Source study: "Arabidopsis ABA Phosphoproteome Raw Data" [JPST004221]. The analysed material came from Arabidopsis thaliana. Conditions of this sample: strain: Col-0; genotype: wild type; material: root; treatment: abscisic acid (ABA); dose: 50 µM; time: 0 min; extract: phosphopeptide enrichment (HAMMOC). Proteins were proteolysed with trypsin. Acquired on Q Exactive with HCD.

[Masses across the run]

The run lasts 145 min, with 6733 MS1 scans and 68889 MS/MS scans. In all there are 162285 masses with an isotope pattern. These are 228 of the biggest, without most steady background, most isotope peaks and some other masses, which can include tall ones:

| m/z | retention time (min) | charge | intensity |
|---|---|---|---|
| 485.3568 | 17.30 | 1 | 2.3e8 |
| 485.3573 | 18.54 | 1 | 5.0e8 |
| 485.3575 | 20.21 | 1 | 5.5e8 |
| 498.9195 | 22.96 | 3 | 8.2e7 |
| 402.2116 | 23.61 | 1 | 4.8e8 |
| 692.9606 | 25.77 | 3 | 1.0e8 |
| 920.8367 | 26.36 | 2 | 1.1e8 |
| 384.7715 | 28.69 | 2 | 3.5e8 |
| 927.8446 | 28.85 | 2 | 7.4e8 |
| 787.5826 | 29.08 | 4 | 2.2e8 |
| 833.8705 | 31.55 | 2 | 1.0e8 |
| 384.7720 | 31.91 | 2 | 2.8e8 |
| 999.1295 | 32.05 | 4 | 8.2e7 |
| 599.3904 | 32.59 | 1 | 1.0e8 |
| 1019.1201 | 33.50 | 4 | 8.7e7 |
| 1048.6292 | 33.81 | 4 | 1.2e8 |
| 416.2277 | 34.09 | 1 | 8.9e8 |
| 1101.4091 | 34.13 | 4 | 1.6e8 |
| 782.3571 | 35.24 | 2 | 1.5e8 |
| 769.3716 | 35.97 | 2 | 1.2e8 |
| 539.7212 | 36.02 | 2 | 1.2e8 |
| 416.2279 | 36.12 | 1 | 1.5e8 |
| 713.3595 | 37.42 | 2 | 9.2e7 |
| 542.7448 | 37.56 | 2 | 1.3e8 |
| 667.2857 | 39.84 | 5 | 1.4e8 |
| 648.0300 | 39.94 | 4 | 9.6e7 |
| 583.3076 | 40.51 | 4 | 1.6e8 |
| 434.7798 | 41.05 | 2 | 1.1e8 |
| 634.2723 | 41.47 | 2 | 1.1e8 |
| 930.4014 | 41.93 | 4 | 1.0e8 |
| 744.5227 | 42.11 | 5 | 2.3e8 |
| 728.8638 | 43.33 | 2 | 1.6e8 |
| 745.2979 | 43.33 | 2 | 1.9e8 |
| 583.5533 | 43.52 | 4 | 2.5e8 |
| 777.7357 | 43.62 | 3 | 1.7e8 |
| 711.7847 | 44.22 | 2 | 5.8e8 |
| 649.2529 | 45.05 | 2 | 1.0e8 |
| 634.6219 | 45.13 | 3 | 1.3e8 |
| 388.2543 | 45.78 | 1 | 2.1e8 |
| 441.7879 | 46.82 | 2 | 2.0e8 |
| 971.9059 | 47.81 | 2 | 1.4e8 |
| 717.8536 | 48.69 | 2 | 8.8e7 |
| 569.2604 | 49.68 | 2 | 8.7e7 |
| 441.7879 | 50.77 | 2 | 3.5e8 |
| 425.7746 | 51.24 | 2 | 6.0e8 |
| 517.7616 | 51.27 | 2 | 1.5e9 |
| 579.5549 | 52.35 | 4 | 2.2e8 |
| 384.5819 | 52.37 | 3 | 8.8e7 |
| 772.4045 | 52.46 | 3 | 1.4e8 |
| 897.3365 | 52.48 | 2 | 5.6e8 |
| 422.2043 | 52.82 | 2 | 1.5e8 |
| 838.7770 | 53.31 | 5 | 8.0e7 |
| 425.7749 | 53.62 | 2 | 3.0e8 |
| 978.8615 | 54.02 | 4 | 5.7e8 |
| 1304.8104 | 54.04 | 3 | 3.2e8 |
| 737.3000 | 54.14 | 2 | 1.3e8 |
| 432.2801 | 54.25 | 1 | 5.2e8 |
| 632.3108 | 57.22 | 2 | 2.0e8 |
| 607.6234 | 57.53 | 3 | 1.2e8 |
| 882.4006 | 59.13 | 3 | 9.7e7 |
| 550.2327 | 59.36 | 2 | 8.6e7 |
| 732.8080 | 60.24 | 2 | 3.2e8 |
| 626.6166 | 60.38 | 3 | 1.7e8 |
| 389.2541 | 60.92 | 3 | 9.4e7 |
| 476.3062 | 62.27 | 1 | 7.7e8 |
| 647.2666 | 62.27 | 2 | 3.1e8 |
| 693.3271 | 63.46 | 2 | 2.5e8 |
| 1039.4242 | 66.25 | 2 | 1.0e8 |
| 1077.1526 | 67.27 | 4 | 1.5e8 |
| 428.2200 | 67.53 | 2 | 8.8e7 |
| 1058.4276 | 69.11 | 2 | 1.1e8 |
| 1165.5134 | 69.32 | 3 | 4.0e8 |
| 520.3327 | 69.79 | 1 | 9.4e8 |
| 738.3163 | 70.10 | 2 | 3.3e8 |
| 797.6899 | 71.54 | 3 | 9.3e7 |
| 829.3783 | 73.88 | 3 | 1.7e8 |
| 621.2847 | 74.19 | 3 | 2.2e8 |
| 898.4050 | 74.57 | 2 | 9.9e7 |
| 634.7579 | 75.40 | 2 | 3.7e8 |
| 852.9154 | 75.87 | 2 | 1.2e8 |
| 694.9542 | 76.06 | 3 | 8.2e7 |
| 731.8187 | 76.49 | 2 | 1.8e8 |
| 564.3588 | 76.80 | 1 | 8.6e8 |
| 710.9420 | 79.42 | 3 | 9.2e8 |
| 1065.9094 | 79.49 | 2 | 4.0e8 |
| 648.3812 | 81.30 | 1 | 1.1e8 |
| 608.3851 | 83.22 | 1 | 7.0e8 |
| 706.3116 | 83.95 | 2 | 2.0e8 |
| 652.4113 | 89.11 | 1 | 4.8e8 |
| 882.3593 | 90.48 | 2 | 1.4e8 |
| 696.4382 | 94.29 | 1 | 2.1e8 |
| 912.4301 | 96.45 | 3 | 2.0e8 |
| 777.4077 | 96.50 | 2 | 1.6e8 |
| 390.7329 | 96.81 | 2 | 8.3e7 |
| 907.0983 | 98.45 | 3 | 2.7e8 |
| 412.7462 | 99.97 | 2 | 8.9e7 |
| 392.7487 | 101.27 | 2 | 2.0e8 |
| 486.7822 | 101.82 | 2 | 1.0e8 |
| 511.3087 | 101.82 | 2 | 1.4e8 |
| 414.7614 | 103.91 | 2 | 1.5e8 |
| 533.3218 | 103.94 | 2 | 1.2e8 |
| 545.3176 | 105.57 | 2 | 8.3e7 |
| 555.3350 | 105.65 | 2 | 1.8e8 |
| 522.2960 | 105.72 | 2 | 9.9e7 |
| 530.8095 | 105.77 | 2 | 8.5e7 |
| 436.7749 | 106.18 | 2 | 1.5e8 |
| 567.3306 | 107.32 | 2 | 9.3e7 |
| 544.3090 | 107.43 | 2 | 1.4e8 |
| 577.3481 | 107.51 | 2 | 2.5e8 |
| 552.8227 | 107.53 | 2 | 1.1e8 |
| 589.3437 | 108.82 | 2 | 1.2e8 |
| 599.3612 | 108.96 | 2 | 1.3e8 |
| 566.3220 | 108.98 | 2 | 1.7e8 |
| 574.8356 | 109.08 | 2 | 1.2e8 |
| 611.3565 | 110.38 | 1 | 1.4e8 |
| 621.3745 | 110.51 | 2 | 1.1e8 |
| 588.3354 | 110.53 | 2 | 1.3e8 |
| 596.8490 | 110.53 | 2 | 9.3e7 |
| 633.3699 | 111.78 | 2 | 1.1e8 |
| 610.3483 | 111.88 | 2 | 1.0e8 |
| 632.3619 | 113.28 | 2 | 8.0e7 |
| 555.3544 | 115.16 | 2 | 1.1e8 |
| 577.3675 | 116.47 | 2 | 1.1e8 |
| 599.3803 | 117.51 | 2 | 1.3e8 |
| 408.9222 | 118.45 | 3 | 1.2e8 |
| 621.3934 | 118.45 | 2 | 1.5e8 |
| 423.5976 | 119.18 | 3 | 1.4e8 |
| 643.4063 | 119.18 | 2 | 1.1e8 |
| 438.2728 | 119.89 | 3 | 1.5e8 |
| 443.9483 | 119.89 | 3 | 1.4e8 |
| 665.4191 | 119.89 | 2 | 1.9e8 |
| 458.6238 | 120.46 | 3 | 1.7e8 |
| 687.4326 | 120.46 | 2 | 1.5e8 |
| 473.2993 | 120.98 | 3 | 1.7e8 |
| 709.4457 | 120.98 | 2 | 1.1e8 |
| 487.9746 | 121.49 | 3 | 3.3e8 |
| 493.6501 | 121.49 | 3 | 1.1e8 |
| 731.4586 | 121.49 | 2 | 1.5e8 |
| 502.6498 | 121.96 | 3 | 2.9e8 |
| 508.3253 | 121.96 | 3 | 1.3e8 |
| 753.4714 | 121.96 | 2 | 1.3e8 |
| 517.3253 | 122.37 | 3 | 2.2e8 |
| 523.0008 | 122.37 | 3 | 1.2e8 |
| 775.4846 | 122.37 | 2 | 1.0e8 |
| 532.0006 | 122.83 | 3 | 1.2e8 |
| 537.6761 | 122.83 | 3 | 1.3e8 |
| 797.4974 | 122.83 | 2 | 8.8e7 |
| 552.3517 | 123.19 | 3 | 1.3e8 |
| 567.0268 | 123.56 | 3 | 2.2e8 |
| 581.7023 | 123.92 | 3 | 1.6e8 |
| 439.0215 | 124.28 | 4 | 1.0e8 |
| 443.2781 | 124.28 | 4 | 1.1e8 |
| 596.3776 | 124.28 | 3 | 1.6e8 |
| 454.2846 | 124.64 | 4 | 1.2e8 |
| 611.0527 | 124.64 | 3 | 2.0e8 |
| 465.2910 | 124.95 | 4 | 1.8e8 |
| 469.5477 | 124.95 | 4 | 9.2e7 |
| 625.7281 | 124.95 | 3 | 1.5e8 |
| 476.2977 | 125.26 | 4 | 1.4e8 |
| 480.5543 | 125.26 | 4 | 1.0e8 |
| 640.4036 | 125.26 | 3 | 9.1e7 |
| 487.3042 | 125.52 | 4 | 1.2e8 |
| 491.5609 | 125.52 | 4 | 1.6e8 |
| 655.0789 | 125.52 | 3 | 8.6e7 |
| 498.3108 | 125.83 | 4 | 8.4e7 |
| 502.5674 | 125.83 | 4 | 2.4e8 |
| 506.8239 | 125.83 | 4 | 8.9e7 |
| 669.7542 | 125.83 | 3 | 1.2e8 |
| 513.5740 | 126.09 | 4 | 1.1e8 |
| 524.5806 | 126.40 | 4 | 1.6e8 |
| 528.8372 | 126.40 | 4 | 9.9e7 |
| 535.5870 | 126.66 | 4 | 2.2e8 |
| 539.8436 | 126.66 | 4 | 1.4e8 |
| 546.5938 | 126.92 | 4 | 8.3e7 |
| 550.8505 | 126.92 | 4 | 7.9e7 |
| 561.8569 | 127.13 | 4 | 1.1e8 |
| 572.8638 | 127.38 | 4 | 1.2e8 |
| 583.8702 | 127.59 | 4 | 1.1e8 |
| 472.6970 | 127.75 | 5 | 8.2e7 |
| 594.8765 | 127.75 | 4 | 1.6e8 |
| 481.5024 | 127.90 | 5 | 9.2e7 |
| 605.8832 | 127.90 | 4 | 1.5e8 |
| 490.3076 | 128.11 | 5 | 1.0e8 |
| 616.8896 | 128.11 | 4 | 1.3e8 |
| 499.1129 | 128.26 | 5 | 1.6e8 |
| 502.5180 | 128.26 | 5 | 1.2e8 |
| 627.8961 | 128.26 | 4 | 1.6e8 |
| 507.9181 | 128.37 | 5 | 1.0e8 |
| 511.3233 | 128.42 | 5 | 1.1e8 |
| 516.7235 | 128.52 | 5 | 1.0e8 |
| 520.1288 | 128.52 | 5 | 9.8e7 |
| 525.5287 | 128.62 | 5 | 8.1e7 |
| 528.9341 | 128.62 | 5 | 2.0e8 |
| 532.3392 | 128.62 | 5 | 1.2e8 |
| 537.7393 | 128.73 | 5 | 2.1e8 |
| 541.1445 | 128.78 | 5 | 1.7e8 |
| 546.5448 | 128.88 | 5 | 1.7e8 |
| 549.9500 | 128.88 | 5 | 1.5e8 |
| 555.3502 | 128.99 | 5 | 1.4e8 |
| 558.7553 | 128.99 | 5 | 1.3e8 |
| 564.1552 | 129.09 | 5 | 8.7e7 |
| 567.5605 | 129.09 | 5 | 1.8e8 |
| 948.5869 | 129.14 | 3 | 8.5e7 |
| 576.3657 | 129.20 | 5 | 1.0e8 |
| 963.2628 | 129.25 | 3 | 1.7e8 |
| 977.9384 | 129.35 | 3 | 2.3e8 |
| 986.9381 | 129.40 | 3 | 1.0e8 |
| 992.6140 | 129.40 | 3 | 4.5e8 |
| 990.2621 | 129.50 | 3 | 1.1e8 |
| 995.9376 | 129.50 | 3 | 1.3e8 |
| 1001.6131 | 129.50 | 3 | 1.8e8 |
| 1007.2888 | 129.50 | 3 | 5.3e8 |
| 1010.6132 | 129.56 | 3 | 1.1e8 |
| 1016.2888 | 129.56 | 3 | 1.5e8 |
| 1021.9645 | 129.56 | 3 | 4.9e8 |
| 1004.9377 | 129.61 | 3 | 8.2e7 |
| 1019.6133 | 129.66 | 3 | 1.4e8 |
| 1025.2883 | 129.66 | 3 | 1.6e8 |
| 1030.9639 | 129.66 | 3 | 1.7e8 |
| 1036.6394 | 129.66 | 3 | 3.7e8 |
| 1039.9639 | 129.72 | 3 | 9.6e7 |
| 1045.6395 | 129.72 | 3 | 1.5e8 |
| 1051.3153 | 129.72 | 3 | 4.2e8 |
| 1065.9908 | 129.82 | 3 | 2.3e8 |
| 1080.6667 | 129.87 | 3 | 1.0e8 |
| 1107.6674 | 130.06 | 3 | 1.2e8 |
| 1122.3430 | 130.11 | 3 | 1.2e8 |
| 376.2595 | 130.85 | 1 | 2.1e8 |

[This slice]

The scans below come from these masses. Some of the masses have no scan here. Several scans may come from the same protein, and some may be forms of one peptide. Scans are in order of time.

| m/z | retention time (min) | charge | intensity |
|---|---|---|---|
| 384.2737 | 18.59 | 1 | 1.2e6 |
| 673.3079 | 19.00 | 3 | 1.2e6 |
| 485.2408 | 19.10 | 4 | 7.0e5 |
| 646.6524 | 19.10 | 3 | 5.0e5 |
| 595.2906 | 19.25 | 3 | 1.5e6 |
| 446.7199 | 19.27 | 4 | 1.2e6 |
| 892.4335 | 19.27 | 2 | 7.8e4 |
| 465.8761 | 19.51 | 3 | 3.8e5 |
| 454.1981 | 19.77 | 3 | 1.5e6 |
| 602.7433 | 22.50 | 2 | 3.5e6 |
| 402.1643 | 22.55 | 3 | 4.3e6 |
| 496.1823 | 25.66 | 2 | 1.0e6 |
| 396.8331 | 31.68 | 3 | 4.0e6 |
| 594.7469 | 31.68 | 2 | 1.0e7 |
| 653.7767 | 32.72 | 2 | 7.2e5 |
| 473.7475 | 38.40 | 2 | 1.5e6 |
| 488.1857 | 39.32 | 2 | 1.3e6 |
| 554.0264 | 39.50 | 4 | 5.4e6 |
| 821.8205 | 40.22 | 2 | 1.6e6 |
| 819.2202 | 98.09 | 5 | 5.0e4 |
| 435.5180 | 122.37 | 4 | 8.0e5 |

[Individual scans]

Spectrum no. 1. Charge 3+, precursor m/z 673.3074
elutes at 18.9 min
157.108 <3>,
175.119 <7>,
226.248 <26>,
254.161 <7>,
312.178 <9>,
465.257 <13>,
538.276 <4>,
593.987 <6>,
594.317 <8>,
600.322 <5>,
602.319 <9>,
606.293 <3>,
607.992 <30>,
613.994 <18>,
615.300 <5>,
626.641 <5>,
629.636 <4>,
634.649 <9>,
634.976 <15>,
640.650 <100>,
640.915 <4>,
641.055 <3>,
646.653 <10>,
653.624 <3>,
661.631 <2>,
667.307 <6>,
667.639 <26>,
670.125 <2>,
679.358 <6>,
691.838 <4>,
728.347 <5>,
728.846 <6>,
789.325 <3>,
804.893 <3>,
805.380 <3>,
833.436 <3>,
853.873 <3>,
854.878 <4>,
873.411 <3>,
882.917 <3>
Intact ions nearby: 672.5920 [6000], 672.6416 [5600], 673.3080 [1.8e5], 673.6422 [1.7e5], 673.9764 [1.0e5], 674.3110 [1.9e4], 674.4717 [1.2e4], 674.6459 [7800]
Fragment annotation:
175.119	y1
312.178	y2
538.276	y4
615.300	y9(2+)
728.347	y11(2+)
254.161	b2
789.325	b6
853.873	b13(2+)
157.108	y1-18
606.293	y9-18(2+)
679.358	y11-98(2+)
465.257	b4-98
691.838	b11-98(2+)
804.893	b13-98(2+)
873.411	b14-98(2+)
640.650	precursor-98(3+)
667.307	precursor-18(3+)
667.639	precursor-17(3+)
728.846	y11(2+) 13C
Hits:
  RPQT[Phospho]PETRPRT[Phospho]PEHR [0.80]
  RPQT[Phospho]PET[Phospho]RPRTPEHR [0.10]

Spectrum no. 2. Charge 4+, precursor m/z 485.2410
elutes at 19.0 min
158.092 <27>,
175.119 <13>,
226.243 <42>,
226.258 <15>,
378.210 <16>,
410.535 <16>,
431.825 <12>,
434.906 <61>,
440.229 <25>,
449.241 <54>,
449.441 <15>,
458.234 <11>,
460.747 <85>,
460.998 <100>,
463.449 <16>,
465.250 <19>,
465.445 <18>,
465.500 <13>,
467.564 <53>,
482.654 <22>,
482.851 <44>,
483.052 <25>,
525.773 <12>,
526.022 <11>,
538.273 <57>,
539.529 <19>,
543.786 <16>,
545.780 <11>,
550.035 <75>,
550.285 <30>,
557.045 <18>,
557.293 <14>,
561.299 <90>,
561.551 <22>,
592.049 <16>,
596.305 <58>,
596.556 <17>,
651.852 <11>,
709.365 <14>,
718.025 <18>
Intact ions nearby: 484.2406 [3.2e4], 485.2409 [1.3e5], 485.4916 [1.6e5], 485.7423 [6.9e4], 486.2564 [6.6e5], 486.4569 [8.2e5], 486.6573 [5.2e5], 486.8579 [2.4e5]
Fragment annotation:
175.119	y1
538.273	y4
410.535	y9(3+)
709.365	b6
467.564	b11(3+)
158.092	y1-17
651.852	b11-98(2+)
460.747	precursor-98(4+)
460.998	precursor-98(4+) 13C
Hits:
  RPQTPETRPRT[Phospho]PEHR [0.40]
  RPQT[Phospho]PETRPRTPEHR [0.15]

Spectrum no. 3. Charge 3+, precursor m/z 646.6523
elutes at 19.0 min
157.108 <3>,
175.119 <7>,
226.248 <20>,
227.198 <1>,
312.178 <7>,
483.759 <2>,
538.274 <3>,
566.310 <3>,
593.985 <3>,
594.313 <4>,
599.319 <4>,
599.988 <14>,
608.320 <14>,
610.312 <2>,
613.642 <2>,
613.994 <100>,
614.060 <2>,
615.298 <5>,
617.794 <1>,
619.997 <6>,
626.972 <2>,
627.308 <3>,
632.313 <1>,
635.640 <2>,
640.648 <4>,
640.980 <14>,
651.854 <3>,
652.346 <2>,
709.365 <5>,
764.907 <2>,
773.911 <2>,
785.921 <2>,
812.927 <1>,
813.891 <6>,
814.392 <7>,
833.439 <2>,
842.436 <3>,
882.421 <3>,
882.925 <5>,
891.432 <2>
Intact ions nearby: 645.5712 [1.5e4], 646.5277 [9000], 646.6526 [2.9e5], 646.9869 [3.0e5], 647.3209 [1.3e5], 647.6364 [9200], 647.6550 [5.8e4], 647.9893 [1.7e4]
Fragment annotation:
175.119	y1
312.178	y2
538.274	y4
615.298	y9(2+)
891.432	y14(2+)
709.365	b6
483.759	b8(2+)
813.891	b13(2+)
882.421	b14(2+)
157.108	y1-18
566.310	y9-98(2+)
842.436	y14-98(2+)
651.854	b11-98(2+)
764.907	b13-98(2+)
833.439	b14-98(2+)
613.994	precursor-98(3+)
640.648	precursor-18(3+)
640.980	precursor-17(3+)
814.392	b13(2+) 13C
882.925	b14(2+) 13C
Hits:
  RPQTPETRPRT[Phospho]PEHR [0.85]

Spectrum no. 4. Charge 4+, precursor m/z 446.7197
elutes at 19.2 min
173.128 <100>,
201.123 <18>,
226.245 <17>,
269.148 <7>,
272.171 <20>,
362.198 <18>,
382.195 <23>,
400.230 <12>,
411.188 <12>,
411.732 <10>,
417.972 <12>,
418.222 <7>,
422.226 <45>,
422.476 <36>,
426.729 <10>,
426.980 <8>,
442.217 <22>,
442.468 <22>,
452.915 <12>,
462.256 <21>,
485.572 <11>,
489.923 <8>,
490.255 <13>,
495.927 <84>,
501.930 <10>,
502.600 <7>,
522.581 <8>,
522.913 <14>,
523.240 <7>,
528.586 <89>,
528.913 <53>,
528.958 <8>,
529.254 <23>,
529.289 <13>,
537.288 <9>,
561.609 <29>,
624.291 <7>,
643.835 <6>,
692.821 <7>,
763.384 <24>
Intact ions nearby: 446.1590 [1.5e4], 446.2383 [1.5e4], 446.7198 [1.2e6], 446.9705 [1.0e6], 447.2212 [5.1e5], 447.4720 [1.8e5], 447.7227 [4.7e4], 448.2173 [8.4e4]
Fragment annotation:
272.171	y2
400.230	y3
537.288	y4
269.148	y4(2+)
763.384	y6
382.195	y6(2+)
485.572	y11(3+)
528.586	y12(3+)
561.609	y13(3+)
201.123	b2
624.291	b10(2+)
692.821	b11(2+)
411.732	b7-98(2+)
462.256	b8-98(2+)
643.835	b11-98(2+)
173.128	a2
422.226	precursor-98(4+)
442.217	precursor-18(4+)
442.468	precursor-17(4+)
422.476	precursor-98(4+) 13C
Hits:
  TVET[Phospho]RPRTPEHQPR [0.60]
  TVETRPRT[Phospho]PEHQPR [0.35]
  T[Phospho]VETRPRTPEHQPR [0.05]

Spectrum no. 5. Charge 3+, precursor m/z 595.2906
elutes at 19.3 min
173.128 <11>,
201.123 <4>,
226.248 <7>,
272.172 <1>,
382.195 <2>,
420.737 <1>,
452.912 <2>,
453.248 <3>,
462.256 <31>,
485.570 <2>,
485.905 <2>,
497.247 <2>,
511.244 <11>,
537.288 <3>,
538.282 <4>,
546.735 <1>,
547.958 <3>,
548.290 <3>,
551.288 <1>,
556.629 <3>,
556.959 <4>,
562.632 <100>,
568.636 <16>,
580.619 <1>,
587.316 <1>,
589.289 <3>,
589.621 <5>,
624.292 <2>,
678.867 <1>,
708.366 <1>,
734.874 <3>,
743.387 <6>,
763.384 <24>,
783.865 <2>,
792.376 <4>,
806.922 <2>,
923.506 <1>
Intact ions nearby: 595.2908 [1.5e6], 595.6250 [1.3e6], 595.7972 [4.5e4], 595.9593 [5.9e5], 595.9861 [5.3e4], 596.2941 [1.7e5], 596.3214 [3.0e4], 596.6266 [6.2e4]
Fragment annotation:
272.172	y2
537.288	y4
763.384	y6
382.195	y6(2+)
485.570	y11(3+)
792.376	y12(2+)
201.123	b2
587.316	b5
420.737	b7(2+)
511.244	b8(2+)
624.292	b10(2+)
678.867	y11-98(2+)
743.387	y12-98(2+)
783.865	y12-17(2+)
923.506	b8-98
462.256	b8-98(2+)
173.128	a2
562.632	precursor-98(3+)
589.289	precursor-18(3+)
589.621	precursor-17(3+)
485.905	y11(3+) 13C
Hits:
  TVETRPRT[Phospho]PEHQPR [0.99]

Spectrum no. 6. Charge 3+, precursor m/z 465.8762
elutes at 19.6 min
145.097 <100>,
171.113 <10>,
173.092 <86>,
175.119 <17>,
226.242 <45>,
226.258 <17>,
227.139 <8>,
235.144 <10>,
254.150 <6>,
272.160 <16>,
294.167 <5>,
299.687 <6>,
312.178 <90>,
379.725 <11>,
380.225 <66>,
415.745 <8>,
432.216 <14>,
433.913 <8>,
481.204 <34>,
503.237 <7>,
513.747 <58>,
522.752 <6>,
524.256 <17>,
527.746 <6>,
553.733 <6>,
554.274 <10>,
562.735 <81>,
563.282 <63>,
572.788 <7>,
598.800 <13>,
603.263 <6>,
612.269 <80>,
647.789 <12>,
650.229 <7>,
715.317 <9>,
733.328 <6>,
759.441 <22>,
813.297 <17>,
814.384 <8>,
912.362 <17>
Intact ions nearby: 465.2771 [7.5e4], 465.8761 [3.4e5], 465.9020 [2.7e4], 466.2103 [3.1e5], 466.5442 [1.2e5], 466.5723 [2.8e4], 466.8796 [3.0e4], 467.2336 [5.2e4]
Fragment annotation:
175.119	y1
312.178	y2
524.256	y4
481.204	y8(2+)
562.735	y9(2+)
612.269	y10(2+)
647.789	y11(2+)
173.092	b2
272.160	b3
294.167	y2-18
432.216	y8-98(2+)
513.747	y9-98(2+)
553.733	y9-18(2+)
563.282	y10-98(2+)
603.263	y10-18(2+)
598.800	y11-98(2+)
254.150	b3-18
145.097	a2
171.113	int AV
Hits:
  TAVYGGRS[Phospho]PDHR [0.99]

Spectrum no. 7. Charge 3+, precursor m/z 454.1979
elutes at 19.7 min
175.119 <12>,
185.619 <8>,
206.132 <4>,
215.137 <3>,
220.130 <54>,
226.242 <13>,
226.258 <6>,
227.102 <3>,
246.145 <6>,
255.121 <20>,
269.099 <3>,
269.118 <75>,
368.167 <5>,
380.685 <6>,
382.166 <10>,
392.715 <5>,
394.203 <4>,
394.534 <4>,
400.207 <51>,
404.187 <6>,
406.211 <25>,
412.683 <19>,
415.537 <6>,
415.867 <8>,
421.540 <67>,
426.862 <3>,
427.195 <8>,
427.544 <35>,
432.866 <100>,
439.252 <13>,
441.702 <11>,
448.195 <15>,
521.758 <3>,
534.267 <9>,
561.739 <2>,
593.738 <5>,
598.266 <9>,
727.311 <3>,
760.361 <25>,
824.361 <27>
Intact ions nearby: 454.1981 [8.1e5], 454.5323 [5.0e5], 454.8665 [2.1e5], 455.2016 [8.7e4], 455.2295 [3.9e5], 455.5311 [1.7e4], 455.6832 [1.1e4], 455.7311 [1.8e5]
Fragment annotation:
175.119	y1
598.266	y4
727.311	y5
824.361	y6
412.683	y6(2+)
185.619	b3(2+)
269.118	b4(2+)
382.166	b6(2+)
593.738	b9(2+)
534.267	y4-64
760.361	y6-64
380.685	y6-64(2+)
439.252	b4-98
220.130	b4-98(2+)
421.540	precursor-98(3+)
432.866	precursor-64(3+)
448.195	precursor-18(3+)
227.102	int PE
Hits:
  RGRS[Phospho]PEFM[Oxidation]ER [0.99]

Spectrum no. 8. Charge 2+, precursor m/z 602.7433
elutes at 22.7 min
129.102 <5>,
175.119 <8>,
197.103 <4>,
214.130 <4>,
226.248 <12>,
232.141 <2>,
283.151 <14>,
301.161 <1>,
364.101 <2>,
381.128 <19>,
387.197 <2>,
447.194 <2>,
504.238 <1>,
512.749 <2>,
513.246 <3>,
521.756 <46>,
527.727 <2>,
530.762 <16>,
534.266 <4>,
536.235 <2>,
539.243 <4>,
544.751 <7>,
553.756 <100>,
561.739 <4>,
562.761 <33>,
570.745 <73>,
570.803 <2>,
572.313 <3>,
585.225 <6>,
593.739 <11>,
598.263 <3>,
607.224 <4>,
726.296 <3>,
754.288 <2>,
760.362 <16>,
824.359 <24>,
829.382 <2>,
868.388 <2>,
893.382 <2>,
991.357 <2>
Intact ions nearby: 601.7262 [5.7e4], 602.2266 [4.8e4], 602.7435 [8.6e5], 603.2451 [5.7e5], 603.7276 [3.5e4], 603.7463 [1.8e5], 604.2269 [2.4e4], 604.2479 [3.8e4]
Compared with scan 7, this peptide measures about 156.10 Da lighter. Recurring here: that scan's y1, y4 and y6.
Fragment annotation:
175.119	y1
598.263	y4
824.359	y6
991.357	y7
214.130	b2
381.128	b3
607.224	b5
754.288	b6
387.197	y3-64
534.266	y4-64
760.362	y6-64
893.382	y7-98
447.194	y7-98(2+)
197.103	b2-17
283.151	b3-98
364.101	b3-17
726.296	a6
553.756	precursor-98(2+)
570.745	precursor-64(2+)
593.739	precursor-18(2+)
Hits:
  GRS[Phospho]PEFM[Oxidation]ER [0.99]

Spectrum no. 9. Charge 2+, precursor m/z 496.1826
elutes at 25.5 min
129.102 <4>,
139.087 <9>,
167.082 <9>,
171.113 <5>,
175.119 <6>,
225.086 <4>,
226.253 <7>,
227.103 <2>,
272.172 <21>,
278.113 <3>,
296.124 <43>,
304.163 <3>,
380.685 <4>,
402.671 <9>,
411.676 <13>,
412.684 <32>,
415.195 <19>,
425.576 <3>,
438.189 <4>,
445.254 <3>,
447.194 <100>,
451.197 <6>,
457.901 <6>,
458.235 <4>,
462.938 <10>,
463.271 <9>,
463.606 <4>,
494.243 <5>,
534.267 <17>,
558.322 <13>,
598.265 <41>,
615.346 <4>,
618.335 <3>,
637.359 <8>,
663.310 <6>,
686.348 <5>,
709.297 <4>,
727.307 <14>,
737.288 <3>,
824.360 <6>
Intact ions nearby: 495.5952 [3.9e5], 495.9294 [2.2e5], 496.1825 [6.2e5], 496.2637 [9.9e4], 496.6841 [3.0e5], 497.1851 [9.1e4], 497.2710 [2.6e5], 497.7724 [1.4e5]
Compared with scan 8, this peptide measures about 213.12 Da lighter. Recurring here: scan 8's y1, y4 and y6.
Fragment annotation:
175.119	y1
304.163	y2
451.197	y3
598.265	y4
727.307	y5
824.360	y6
412.684	y6(2+)
534.267	y4-64
663.310	y5-64
709.297	y5-18
380.685	y6-64(2+)
167.082	b2-98
296.124	b3-98
447.194	precursor-98(2+)
227.103	int PE
Hits:
  S[Phospho]PEFM[Oxidation]ER [0.99]

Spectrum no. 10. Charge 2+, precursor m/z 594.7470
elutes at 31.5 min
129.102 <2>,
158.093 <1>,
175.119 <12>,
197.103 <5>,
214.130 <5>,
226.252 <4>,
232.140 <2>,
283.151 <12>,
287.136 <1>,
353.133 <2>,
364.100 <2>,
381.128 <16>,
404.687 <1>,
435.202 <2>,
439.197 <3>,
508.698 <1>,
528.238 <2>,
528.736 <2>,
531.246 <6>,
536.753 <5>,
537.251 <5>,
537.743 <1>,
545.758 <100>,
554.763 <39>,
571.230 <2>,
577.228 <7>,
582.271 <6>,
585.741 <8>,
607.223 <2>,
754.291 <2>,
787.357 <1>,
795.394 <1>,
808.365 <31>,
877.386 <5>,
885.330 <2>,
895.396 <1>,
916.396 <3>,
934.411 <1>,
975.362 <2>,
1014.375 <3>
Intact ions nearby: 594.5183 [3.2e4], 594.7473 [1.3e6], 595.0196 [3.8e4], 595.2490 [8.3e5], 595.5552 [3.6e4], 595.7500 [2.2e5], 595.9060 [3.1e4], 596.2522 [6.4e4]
Relative to scan 8, this peptide measures about 15.99 Da lighter. Shared peaks include that scan's b2, b3, b5, b6 and y1. Moved by the same mass: scan 8's y4 to 582.271, y6 to 808.365, y7 to 975.362.
Fragment annotation:
175.119	y1
435.202	y3
582.271	y4
808.365	y6
404.687	y6(2+)
975.362	y7
214.130	b2
381.128	b3
607.223	b5
754.291	b6
885.330	b7
1014.375	b8
158.093	y1-17
287.136	y2-17
877.386	y7-98
439.197	y7-98(2+)
197.103	b2-17
283.151	b3-98
364.100	b3-17
787.357	b7-98
916.396	b8-98
353.133	a3
545.758	precursor-98(2+)
585.741	precursor-18(2+)
Hits:
  GRS[Phospho]PEFMER [0.99]

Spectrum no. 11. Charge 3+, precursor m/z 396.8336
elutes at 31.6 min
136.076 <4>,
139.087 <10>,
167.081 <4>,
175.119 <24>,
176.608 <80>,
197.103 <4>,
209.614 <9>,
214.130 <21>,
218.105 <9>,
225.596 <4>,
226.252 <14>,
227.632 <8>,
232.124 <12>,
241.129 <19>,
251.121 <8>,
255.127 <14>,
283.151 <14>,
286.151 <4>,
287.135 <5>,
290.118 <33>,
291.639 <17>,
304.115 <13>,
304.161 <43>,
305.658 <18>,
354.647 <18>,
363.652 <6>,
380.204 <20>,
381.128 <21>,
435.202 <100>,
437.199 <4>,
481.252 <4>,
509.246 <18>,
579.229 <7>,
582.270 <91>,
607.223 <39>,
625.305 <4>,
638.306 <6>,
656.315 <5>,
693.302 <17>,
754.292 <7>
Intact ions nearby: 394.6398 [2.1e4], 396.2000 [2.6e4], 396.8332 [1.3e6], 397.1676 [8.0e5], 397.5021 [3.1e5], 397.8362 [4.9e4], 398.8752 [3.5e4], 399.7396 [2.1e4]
The same neutral mass as scan 10, at another charge and at about the same time. Shared peaks include scan 10's b2, b3, b5, b6, y1, y3 and y4.
Fragment annotation:
175.119	y1
304.161	y2
435.202	y3
218.105	y3(2+)
582.270	y4
291.639	y4(2+)
214.130	b2
381.128	b3
607.223	b5
304.115	b5(2+)
754.292	b6
286.151	y2-18
287.135	y2-17
693.302	y5-18
197.103	b2-17
283.151	b3-98
380.204	b4-98
509.246	b5-98
255.127	b5-98(2+)
656.315	b6-98
579.229	a5
Hits:
  GRS[Phospho]PEFMER [0.99]

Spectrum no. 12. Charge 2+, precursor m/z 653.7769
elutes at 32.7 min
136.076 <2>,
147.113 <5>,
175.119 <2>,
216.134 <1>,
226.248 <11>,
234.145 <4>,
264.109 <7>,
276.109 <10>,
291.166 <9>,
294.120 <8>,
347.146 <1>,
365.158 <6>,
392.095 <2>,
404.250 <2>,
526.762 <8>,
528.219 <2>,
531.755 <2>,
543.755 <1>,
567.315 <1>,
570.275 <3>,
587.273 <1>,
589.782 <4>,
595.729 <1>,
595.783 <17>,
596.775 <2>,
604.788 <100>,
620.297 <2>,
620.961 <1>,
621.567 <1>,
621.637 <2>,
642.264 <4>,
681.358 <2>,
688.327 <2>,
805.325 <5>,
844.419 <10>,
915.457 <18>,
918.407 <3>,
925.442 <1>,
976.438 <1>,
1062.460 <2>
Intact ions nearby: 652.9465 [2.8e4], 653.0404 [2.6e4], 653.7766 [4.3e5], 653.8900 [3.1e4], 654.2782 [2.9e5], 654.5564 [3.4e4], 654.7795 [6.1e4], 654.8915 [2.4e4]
Fragment annotation:
147.113	y1
234.145	y2
291.166	y3
404.250	y4
567.315	y5
681.358	y6
844.419	y7
915.457	y8
526.762	y9(2+)
570.275	y10(2+)
392.095	b3
216.134	y2-18
294.120	b3-98
365.158	b4-98
528.219	b5-98
642.264	b6-98
805.325	b7-98
918.407	b8-98
1062.460	b10-98
604.788	precursor-98(2+)
136.076	imm. Y
Hits:
  S[Phospho]SHAYNYLGSK [0.90]
  SS[Phospho]HAYNYLGSK [0.10]

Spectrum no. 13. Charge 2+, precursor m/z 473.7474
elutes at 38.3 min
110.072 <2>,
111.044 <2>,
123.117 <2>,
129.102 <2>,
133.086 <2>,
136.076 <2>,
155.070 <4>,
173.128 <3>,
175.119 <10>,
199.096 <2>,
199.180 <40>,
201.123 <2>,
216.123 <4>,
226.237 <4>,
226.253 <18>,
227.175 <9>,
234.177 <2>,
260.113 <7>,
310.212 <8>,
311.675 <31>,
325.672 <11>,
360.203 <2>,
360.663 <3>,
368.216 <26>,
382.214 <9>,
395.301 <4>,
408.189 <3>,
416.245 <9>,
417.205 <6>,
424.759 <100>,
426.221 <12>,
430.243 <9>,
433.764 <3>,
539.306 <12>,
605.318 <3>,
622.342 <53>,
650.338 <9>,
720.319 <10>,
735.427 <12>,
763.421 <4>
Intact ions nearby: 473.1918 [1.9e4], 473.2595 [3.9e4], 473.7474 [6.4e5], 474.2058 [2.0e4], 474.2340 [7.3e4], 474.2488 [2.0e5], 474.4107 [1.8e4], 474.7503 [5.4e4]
Fragment annotation:
175.119	y1
426.221	y3
539.306	y4
720.319	y5
360.663	y5(2+)
417.205	y6(2+)
227.175	b2
408.189	b3
622.342	y5-98
311.675	y5-98(2+)
735.427	y6-98
368.216	y6-98(2+)
310.212	b3-98
199.180	a2
424.759	precursor-98(2+)
110.072	imm. H
Hits:
  LIT[Phospho]LNHR [0.90]
  ILT[Phospho]LNHR [0.10]

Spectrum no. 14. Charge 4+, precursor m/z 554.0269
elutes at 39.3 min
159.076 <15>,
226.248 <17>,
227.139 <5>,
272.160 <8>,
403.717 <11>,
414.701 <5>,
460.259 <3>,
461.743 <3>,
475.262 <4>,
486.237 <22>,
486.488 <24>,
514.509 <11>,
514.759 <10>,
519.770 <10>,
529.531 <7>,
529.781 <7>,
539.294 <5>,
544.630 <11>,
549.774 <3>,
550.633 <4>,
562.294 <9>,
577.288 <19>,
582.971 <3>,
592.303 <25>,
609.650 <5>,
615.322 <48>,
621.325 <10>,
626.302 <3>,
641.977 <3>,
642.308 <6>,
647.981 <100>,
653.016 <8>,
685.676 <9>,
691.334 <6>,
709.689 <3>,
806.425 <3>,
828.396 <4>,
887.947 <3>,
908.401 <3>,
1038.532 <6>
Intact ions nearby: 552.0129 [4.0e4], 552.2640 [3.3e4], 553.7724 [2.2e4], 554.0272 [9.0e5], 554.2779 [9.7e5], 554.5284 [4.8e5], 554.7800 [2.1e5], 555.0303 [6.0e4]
Fragment annotation:
475.262	y5
562.294	y6
691.334	y7
828.396	y8
414.701	y8(2+)
1038.532	y10
519.770	y10(2+)
577.288	y15(3+)
647.981	y17(3+)
486.237	y17(4+)
685.676	y18(3+)
514.509	y18(4+)
159.076	b2
272.160	b3
539.294	b10-98(2+)
529.531	precursor-98(4+)
549.774	precursor-17(4+)
486.488	y17(4+) 13C
514.759	y18(4+) 13C
529.781	precursor-98(4+) 13C
Hits:
  SAIPDTRPRT[Phospho]PIHESAATGR [0.65]
  SAIPDT[Phospho]RPRTPIHESAATGR [0.25]

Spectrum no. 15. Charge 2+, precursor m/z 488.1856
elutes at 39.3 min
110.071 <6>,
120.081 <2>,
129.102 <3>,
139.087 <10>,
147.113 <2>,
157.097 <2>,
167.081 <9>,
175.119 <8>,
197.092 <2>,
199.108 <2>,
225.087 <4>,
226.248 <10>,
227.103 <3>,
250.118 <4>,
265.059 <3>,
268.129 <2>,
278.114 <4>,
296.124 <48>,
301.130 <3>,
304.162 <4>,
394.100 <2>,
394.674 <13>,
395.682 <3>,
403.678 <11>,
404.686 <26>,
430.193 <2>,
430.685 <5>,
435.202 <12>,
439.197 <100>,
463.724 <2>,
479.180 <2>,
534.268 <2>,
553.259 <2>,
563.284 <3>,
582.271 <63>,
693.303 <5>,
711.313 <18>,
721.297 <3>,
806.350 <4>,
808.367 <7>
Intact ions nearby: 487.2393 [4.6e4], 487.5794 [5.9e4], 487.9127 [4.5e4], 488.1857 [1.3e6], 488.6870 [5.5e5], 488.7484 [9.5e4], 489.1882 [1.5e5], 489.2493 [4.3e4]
Relative to scan 9, this peptide measures about 15.99 Da lighter. Recurring here: scan 9's y1 and y2. Moved by the same mass, divided by the ion's charge: that scan's y3 to 435.202, y4 to 582.271, y5 to 711.313, y6 to 808.367, y6(2+) to 404.686.
Fragment annotation:
175.119	y1
304.162	y2
435.202	y3
582.271	y4
711.313	y5
808.367	y6
404.686	y6(2+)
265.059	b2
394.100	b3
693.303	y5-18
395.682	y6-18(2+)
167.081	b2-98
296.124	b3-98
439.197	precursor-98(2+)
479.180	precursor-18(2+)
199.108	int PE-28
227.103	int PE
120.081	imm. F
Hits:
  S[Phospho]PEFMER [0.99]

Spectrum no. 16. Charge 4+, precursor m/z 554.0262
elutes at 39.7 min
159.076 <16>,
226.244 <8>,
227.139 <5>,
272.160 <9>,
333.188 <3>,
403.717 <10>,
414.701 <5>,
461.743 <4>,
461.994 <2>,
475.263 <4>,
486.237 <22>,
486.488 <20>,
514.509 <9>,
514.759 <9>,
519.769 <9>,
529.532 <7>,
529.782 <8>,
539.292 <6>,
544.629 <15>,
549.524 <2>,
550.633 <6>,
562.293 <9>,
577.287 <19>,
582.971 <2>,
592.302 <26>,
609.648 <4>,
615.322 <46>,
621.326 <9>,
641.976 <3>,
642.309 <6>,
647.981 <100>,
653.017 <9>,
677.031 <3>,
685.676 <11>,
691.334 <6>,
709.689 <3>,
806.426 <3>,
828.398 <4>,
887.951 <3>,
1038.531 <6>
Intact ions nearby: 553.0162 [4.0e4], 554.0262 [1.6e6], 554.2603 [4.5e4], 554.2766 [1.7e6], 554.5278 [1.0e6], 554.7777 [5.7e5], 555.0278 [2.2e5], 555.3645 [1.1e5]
Fragment annotation:
333.188	y3
475.263	y5
562.293	y6
691.334	y7
828.398	y8
414.701	y8(2+)
1038.531	y10
519.769	y10(2+)
577.287	y15(3+)
647.981	y17(3+)
486.237	y17(4+)
685.676	y18(3+)
514.509	y18(4+)
159.076	b2
272.160	b3
539.292	b10-98(2+)
529.532	precursor-98(4+)
549.524	precursor-18(4+)
486.488	y17(4+) 13C
514.759	y18(4+) 13C
529.782	precursor-98(4+) 13C
Hits:
  SAIPDTRPRT[Phospho]PIHESAATGR [0.65]
  SAIPDT[Phospho]RPRTPIHESAATGR [0.25]

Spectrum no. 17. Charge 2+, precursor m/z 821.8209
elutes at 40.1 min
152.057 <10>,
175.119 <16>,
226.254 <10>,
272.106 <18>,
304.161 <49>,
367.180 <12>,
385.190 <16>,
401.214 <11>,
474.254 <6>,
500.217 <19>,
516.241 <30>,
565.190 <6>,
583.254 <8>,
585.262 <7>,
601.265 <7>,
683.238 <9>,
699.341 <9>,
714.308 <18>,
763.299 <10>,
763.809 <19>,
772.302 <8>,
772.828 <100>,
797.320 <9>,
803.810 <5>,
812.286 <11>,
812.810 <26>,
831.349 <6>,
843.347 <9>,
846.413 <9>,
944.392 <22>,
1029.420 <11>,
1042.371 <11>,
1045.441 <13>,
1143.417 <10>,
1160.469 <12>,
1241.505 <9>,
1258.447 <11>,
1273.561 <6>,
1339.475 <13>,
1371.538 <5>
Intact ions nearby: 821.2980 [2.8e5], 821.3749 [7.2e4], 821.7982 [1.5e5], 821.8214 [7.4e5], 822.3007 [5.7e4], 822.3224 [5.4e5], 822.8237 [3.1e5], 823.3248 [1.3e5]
Fragment annotation: -
Hits: not identified

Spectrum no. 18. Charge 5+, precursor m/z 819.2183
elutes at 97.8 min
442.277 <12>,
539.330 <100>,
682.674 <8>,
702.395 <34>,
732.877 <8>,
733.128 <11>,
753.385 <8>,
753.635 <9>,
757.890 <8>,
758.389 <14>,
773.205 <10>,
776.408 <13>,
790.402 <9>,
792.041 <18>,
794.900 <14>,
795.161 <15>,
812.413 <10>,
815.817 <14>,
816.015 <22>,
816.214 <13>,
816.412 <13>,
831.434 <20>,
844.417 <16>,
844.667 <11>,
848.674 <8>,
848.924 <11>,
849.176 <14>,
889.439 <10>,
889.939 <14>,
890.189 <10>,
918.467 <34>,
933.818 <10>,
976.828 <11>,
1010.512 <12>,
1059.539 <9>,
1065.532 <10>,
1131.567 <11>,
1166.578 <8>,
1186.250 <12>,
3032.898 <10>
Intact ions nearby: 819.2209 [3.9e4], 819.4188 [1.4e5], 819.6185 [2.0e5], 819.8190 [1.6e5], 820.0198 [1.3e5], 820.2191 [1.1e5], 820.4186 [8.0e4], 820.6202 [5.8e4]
Fragment annotation: -
Hits: unassigned

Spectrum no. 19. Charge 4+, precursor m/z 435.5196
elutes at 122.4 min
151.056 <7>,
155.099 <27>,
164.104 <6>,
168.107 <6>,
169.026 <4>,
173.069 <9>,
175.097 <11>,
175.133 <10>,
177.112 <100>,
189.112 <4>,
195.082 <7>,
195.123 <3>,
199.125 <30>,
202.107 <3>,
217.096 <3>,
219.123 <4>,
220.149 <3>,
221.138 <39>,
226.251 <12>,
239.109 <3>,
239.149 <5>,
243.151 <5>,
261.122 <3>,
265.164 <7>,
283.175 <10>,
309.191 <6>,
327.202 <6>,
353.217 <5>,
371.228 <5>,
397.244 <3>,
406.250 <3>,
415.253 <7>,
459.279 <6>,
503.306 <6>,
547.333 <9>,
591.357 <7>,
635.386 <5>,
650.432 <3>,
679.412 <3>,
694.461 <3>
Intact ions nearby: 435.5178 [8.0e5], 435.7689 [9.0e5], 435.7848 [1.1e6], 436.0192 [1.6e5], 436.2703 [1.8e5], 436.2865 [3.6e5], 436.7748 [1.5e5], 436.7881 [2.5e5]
Fragment annotation: -
Hits: unassigned

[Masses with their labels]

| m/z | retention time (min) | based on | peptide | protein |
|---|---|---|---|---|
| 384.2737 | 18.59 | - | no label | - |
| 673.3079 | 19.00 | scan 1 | RPQT[Phospho]PETRPRT[Phospho]PEHR (site uncertain) | pEARLI 4 |
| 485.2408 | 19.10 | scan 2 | RPQTPETRPRT[Phospho]PEHR (only a guess) | pEARLI 4, if the peptide is right |
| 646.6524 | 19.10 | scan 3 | RPQTPETRPRT[Phospho]PEHR | pEARLI 4 |
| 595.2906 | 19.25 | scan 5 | TVETRPRT[Phospho]PEHQPR | pEARLI 4 |
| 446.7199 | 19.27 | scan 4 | TVET[Phospho]RPRTPEHQPR (site uncertain) | pEARLI 4 |
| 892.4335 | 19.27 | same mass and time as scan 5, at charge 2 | TVETRPRT[Phospho]PEHQPR | pEARLI 4 |
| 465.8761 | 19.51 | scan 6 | TAVYGGRS[Phospho]PDHR | pEARLI 4 |
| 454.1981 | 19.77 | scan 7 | RGRS[Phospho]PEFM[Oxidation]ER | pEARLI 4 |
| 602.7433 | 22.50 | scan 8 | GRS[Phospho]PEFM[Oxidation]ER | pEARLI 4 |
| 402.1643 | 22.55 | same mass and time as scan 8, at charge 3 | GRS[Phospho]PEFM[Oxidation]ER | pEARLI 4 |
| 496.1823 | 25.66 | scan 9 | S[Phospho]PEFM[Oxidation]ER | pEARLI 4 |
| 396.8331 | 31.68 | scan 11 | GRS[Phospho]PEFMER | pEARLI 4 |
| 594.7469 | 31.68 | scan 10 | GRS[Phospho]PEFMER | pEARLI 4 |
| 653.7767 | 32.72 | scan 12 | S[Phospho]SHAYNYLGSK (site uncertain) | pEARLI 4 |
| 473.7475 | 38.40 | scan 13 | LIT[Phospho]LNHR | pEARLI 4 |
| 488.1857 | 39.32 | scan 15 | S[Phospho]PEFMER | pEARLI 4 |
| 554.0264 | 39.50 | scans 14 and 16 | SAIPDTRPRT[Phospho]PIHESAATGR (site uncertain) | pEARLI 4 |
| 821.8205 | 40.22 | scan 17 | no label | - |
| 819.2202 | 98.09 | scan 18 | no label | - |
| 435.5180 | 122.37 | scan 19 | no label | - |

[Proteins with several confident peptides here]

- Scans 1, 3, 4, 5, 6, 7, 8, 9, 10, 11, 12, 13, 14, 15 and 16: 9 peptides of PEARLI 4 protein (pEARLI 4, Q39177). These scans cover residues 250-284, 299-308, 365-378, 393-404, 415-425 and 456-462 of its 766 residues. Scan 2 may belong here too.